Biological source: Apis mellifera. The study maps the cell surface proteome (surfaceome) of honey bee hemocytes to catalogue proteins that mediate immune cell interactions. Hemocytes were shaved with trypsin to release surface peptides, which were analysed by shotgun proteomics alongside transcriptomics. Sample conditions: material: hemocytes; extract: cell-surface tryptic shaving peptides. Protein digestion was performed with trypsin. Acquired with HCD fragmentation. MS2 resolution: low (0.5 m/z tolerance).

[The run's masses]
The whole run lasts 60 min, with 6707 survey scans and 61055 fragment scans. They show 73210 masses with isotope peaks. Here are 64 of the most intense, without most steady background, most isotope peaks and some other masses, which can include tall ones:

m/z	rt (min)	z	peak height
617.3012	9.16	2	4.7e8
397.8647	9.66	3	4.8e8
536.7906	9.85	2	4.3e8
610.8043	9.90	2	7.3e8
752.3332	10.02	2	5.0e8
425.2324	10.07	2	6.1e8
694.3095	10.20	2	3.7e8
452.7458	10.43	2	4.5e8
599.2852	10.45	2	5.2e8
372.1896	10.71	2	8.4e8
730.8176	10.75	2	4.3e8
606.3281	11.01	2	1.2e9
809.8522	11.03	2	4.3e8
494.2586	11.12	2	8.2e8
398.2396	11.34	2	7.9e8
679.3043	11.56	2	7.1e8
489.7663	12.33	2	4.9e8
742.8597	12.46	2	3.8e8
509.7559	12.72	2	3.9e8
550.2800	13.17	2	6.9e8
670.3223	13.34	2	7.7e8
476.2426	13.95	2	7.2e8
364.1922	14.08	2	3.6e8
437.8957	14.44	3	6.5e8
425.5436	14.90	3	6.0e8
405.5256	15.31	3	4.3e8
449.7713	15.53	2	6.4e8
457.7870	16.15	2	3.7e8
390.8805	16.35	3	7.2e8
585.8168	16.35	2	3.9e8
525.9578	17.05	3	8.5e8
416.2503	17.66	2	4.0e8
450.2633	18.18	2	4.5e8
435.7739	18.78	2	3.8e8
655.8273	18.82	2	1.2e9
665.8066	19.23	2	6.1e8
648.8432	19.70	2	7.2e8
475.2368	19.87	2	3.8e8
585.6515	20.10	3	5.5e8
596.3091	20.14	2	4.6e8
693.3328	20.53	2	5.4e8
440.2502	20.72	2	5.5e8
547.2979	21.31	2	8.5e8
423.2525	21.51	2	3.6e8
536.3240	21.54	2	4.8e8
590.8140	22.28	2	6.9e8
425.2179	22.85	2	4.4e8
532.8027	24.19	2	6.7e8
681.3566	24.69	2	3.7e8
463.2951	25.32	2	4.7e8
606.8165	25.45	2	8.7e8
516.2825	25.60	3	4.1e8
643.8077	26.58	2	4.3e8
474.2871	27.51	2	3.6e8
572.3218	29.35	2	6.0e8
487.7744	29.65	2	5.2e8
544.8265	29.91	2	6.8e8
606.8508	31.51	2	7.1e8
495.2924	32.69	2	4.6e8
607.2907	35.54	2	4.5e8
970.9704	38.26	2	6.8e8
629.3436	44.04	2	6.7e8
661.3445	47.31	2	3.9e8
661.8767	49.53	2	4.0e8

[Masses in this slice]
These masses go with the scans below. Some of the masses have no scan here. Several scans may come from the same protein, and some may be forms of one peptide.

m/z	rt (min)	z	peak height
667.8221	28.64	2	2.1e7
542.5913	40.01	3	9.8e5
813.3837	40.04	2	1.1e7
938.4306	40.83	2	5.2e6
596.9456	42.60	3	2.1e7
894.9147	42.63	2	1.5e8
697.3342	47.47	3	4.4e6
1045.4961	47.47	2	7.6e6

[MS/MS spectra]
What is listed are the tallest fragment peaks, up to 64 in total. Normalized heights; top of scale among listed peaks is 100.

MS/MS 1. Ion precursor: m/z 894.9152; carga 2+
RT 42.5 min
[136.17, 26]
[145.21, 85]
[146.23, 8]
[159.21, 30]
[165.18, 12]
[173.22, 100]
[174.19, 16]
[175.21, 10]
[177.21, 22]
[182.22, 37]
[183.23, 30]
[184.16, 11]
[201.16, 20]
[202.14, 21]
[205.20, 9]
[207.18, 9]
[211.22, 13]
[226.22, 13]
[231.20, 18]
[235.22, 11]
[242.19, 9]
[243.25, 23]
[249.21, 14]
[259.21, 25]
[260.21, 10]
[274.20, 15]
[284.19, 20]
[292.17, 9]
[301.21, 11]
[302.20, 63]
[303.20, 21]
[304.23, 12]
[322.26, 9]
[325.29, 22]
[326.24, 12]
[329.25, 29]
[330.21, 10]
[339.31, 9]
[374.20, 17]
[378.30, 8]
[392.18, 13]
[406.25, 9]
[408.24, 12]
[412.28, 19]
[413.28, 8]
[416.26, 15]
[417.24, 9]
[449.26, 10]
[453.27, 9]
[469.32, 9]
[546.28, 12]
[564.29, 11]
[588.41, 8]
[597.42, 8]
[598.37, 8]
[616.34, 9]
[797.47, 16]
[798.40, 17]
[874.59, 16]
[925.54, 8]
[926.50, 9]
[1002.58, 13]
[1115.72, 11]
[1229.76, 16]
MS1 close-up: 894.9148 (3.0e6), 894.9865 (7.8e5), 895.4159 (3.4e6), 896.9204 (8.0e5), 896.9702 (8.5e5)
Candidate: TAEFDWNKPINSGFY (confidence 99%)
From: Hexamerin 70c (Hex70c, A0A8U1C2Y4)
Assignments:
* 182.22 = y1+
* 329.25 = y2+
* 797.47 = y7+
* 925.54 = y8+
* 173.22 = b2+
* 302.20 = b3+
* 449.26 = b4+
* 564.29 = b5+
* 284.19 = b3-H2O+
* 546.28 = b5-H2O+
* 145.21 = a2+
* 274.20 = a3+
* 136.17 = Imm-Y
* 159.21 = Imm-W

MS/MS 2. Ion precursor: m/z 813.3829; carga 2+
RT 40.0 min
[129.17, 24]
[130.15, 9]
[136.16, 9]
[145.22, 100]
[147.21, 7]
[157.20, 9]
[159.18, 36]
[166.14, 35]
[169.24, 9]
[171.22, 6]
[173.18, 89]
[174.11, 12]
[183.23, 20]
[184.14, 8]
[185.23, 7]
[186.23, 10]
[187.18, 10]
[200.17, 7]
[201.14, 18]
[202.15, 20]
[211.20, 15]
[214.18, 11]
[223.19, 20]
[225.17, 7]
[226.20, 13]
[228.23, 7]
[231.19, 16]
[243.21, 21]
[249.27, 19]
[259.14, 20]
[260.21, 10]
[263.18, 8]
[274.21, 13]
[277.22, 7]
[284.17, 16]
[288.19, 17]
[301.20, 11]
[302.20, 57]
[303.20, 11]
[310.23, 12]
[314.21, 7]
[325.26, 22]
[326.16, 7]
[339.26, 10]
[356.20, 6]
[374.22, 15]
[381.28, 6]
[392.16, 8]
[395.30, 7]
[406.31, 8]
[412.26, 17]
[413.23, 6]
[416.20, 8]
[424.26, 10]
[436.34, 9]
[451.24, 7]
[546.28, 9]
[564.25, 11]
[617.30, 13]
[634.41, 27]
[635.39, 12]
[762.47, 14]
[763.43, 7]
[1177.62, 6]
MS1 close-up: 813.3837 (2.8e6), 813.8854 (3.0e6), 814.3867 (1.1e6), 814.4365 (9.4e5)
Against scan 1, the neutral mass is about 163.06 Da lighter. Recurring here: that scan's b2+, b3+ and b5+. Shifted by that mass: that scan's y2+ to 166.14 (y1+ here), y7+ to 634.41 (y6+ here), y8+ to 762.47 (y7+ here).
Candidate: TAEFDWNKPINSGF (confidence 99%)
From: Hexamerin 70c (Hex70c, A0A8U1C2Y4)
Assignments:
* 166.14 = y1+
* 223.19 = y2+
* 310.23 = y3+
* 424.26 = y4+
* 634.41 = y6+
* 762.47 = y7+
* 1177.62 = y10+
* 173.18 = b2+
* 302.20 = b3+
* 564.25 = b5+
* 406.31 = y4-H2O+
* 617.30 = y6-NH3+
* 284.17 = b3-H2O+
* 546.28 = b5-H2O+
* 145.22 = a2+
* 274.21 = a3+
* 159.18 = Imm-W
* 635.39 = y6+ isotope
* 763.43 = y7+ isotope

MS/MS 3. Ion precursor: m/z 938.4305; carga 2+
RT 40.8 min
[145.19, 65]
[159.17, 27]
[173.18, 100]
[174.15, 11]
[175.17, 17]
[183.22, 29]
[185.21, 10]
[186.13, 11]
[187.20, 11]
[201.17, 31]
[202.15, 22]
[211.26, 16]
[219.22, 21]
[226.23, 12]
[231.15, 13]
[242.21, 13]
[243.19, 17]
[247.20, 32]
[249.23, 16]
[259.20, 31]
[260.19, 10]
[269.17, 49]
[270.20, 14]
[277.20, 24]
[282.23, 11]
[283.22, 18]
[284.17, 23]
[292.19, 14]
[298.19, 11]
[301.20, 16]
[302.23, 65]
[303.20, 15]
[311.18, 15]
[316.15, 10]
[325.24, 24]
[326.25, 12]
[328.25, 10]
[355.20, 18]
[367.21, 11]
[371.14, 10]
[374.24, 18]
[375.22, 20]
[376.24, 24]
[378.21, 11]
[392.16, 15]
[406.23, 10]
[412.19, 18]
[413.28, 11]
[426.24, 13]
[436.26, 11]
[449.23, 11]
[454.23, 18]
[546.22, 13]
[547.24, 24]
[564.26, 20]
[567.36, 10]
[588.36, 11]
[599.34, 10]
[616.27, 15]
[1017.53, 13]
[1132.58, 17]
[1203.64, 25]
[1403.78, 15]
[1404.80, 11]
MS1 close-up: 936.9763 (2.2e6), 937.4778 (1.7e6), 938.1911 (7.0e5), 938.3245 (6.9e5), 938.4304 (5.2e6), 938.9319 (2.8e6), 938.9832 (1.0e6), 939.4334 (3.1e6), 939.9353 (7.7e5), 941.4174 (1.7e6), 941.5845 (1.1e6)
Compared with scan 1, the neutral mass is about 87.03 Da heavier. Recurring here: scan 1's b2+, b3+, b4+ and b5+. Shifted by that mass: scan 1's y1+ to 269.17 (y2+ here).
Candidate: TAEFDWNKPINSGFYS (confidence 70%)
From: Hexamerin 70c (Hex70c, A0A8U1C2Y4), if the peptide is right
Assignments:
* 269.17 = y2+
* 173.18 = b2+
* 302.23 = b3+
* 449.23 = b4+
* 564.26 = b5+
* 1403.78 = b12+
* 284.17 = b3-H2O+
* 546.22 = b5-H2O+
* 145.19 = a2+
* 159.17 = Imm-W
* 1404.80 = b12+ isotope

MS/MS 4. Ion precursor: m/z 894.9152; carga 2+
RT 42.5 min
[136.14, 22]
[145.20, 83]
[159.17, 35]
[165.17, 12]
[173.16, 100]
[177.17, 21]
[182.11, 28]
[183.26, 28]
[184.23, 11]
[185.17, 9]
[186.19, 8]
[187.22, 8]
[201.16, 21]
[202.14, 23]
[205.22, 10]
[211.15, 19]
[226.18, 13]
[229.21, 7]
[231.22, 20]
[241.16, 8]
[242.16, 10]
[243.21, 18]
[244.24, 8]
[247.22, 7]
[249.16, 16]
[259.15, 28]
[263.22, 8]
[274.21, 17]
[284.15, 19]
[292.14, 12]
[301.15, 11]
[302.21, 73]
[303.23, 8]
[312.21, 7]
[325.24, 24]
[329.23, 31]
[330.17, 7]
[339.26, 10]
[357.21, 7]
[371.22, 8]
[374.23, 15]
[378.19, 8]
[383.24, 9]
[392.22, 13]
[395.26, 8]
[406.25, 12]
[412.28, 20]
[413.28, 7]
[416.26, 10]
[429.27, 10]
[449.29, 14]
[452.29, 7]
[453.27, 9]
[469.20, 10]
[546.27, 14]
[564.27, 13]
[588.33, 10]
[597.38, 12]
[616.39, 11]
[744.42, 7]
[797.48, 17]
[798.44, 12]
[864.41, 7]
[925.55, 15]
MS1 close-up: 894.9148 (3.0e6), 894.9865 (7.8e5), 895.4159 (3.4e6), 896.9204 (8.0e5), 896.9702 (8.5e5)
The same precursor as scan 1 and at about the same time. The peaks in common include that scan's b2+, b3+, b4+, b5+, y1+, y2+, y7+ and y8+.
Candidate: TAEFDWNKPINSGFY (confidence 99%)
From: Hexamerin 70c (Hex70c, A0A8U1C2Y4)
Assignments:
* 182.11 = y1+
* 329.23 = y2+
* 797.48 = y7+
* 925.55 = y8+
* 744.42 = y12++
* 173.16 = b2+
* 302.21 = b3+
* 449.29 = b4+
* 564.27 = b5+
* 864.41 = b7+
* 312.21 = y2-NH3+
* 284.15 = b3-H2O+
* 546.27 = b5-H2O+
* 145.20 = a2+
* 274.21 = a3+
* 136.14 = Imm-Y
* 159.17 = Imm-W

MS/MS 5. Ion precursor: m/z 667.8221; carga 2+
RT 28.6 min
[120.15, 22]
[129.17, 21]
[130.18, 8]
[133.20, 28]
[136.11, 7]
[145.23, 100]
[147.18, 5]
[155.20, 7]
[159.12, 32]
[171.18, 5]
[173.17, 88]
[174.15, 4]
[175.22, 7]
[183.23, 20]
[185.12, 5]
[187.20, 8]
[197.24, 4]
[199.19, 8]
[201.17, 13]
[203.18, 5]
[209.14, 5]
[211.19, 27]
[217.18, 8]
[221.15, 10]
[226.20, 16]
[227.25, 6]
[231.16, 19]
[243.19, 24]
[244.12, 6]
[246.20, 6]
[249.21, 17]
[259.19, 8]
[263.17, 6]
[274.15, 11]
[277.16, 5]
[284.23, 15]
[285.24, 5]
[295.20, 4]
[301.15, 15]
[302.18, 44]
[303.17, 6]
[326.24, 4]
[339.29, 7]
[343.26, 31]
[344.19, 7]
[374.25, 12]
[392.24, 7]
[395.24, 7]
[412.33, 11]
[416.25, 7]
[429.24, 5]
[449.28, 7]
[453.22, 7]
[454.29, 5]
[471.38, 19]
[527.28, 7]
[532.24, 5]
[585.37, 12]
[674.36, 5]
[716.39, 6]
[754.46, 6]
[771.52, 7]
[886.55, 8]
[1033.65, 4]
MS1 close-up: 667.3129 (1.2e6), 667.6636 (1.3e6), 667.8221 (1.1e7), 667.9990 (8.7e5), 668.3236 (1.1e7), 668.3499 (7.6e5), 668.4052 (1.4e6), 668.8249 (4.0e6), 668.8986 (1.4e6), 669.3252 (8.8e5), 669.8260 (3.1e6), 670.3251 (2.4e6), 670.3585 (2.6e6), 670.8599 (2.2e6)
Compared with scan 2, the neutral mass is about 291.12 Da lighter. The peaks in common include scan 2's b2+ and b3+. Shifted by that mass: scan 2's y4+ to 133.20 (y1+ here), y6+ to 343.26 (y3+ here), y7+ to 471.38 (y4+ here), y10+ to 886.55 (y7+ here).
Candidate: TAEFDWNKPIN (confidence 99%)
From: Hexamerin 70c (Hex70c, A0A8U1C2Y4)
Assignments:
* 133.20 = y1+
* 246.20 = y2+
* 343.26 = y3+
* 471.38 = y4+
* 585.37 = y5+
* 771.52 = y6+
* 886.55 = y7+
* 1033.65 = y8+
* 173.17 = b2+
* 302.18 = b3+
* 449.28 = b4+
* 326.24 = y3-NH3+
* 754.46 = y6-NH3+
* 155.20 = b2-H2O+
* 284.23 = b3-H2O+
* 145.23 = a2+
* 274.15 = a3+
* 120.15 = Imm-F
* 159.12 = Imm-W

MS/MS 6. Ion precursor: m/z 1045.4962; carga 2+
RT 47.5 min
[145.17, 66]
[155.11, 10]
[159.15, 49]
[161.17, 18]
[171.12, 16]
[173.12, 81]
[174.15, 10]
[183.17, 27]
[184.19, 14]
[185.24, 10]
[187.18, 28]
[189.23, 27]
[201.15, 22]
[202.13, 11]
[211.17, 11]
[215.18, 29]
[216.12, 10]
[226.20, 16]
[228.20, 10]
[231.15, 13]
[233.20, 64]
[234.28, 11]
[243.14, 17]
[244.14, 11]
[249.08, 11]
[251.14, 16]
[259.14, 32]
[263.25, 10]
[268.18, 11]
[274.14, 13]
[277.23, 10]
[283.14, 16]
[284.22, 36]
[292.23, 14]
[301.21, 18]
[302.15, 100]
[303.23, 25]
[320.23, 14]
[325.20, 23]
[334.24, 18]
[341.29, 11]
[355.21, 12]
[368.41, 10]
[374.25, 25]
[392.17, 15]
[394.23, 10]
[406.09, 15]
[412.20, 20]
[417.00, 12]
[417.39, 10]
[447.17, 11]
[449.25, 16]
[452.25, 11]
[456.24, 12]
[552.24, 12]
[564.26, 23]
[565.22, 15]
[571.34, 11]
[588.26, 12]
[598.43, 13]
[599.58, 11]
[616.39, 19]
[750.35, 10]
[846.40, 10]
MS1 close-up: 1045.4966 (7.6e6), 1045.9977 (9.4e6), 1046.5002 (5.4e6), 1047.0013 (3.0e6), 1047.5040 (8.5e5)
Relative to scan 1, this peptide measures about 301.16 Da heavier. Shared peaks include that scan's b2+, b3+, b4+ and b5+.
Candidate: TAEFDWNKPINSGFYSTI (confidence 90%)
From: Hexamerin 70c (Hex70c, A0A8U1C2Y4)
Assignments:
* 233.20 = y2+
* 320.23 = y3+
* 173.12 = b2+
* 302.15 = b3+
* 449.25 = b4+
* 564.26 = b5+
* 750.35 = b6+
* 215.18 = y2-H2O+
* 155.11 = b2-H2O+
* 284.22 = b3-H2O+
* 846.40 = b7-H2O+
* 145.17 = a2+
* 274.14 = a3+
* 159.15 = Imm-W

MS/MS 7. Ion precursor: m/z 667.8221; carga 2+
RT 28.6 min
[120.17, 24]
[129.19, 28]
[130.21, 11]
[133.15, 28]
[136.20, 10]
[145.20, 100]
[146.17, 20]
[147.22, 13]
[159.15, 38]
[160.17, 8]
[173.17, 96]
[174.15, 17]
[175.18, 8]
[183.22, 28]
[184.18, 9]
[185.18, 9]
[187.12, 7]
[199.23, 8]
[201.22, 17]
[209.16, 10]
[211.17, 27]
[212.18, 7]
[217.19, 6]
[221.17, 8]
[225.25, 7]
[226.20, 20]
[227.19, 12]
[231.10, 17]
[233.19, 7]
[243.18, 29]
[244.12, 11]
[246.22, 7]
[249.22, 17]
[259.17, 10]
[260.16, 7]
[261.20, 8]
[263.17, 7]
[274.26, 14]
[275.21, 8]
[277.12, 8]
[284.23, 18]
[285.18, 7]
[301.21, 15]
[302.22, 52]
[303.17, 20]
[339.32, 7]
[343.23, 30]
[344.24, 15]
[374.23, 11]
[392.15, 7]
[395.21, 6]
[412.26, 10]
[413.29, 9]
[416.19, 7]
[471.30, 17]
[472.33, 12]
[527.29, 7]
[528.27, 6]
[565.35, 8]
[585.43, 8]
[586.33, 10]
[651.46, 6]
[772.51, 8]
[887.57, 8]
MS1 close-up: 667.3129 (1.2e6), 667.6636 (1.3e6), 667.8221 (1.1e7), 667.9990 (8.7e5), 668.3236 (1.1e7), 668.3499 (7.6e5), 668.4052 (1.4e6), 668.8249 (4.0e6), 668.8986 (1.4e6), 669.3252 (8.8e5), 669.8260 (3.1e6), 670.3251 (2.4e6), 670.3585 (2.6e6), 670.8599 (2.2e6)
Same precursor as scan 5 and at about the same time. Recurring here: that scan's b2+, b3+, y1+, y2+, y3+, y4+ and y5+.
Candidate: TAEFDWNKPIN (confidence 99%)
From: Hexamerin 70c (Hex70c, A0A8U1C2Y4)
Assignments:
* 133.15 = y1+
* 246.22 = y2+
* 343.23 = y3+
* 471.30 = y4+
* 585.43 = y5+
* 173.17 = b2+
* 302.22 = b3+
* 284.23 = b3-H2O+
* 145.20 = a2+
* 274.26 = a3+
* 120.17 = Imm-F
* 159.15 = Imm-W

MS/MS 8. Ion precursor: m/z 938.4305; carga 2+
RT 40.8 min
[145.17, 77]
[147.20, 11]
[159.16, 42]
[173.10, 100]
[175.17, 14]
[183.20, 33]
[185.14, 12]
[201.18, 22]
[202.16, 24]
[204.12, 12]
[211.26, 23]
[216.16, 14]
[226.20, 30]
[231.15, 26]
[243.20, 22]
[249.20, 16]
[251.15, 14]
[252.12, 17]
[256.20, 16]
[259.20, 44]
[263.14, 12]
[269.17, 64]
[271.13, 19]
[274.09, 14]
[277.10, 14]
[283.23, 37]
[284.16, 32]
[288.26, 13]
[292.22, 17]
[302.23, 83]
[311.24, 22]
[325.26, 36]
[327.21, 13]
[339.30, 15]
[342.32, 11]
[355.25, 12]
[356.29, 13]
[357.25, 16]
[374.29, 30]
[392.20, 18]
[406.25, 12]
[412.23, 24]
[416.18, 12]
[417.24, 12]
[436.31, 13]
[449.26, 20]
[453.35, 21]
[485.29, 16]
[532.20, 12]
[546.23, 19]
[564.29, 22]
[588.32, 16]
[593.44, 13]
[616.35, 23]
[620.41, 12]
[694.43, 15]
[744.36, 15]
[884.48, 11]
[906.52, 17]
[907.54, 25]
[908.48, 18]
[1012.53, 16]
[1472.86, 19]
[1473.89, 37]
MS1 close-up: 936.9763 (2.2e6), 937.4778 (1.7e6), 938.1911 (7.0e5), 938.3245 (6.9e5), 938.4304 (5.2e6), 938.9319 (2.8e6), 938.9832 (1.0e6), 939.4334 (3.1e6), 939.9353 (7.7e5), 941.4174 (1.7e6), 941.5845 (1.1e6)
Against scan 1, this peptide measures about 87.03 Da heavier. Recurring here: scan 1's b2+, b3+, b4+ and b5+. Moved by the same mass: scan 1's y1+ to 269.17 (y2+ here), y2+ to 416.18 (y3+ here), y7+ to 884.48 (y8+ here), y8+ to 1012.53 (y9+ here).
Candidate: TAEFDWNKPINSGFYS (confidence 99%)
From: Hexamerin 70c (Hex70c, A0A8U1C2Y4)
Assignments:
* 269.17 = y2+
* 416.18 = y3+
* 884.48 = y8+
* 1012.53 = y9+
* 173.10 = b2+
* 302.23 = b3+
* 449.26 = b4+
* 564.29 = b5+
* 251.15 = y2-H2O+
* 252.12 = y2-NH3+
* 546.23 = b5-H2O+
* 145.17 = a2+
* 274.09 = a3+
* 159.16 = Imm-W

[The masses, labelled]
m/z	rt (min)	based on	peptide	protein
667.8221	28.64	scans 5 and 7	TAEFDWNKPIN	Hex70c
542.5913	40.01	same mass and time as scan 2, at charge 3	TAEFDWNKPINSGF	Hex70c
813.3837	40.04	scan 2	TAEFDWNKPINSGF	Hex70c
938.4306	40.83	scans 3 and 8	TAEFDWNKPINSGFYS	Hex70c
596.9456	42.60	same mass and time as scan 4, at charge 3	TAEFDWNKPINSGFY	Hex70c
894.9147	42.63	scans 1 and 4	TAEFDWNKPINSGFY	Hex70c
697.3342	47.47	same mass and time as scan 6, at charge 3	TAEFDWNKPINSGFYSTI	Hex70c
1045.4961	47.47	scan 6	TAEFDWNKPINSGFYSTI	Hex70c

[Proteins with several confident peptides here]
- Scans 1, 2, 4, 5, 6, 7 and 8: 5 peptides of Hexamerin 70c (Hex70c, A0A8U1C2Y4). These scans cover residues 284-301 of its 686 residues. Scan 3 may belong here too.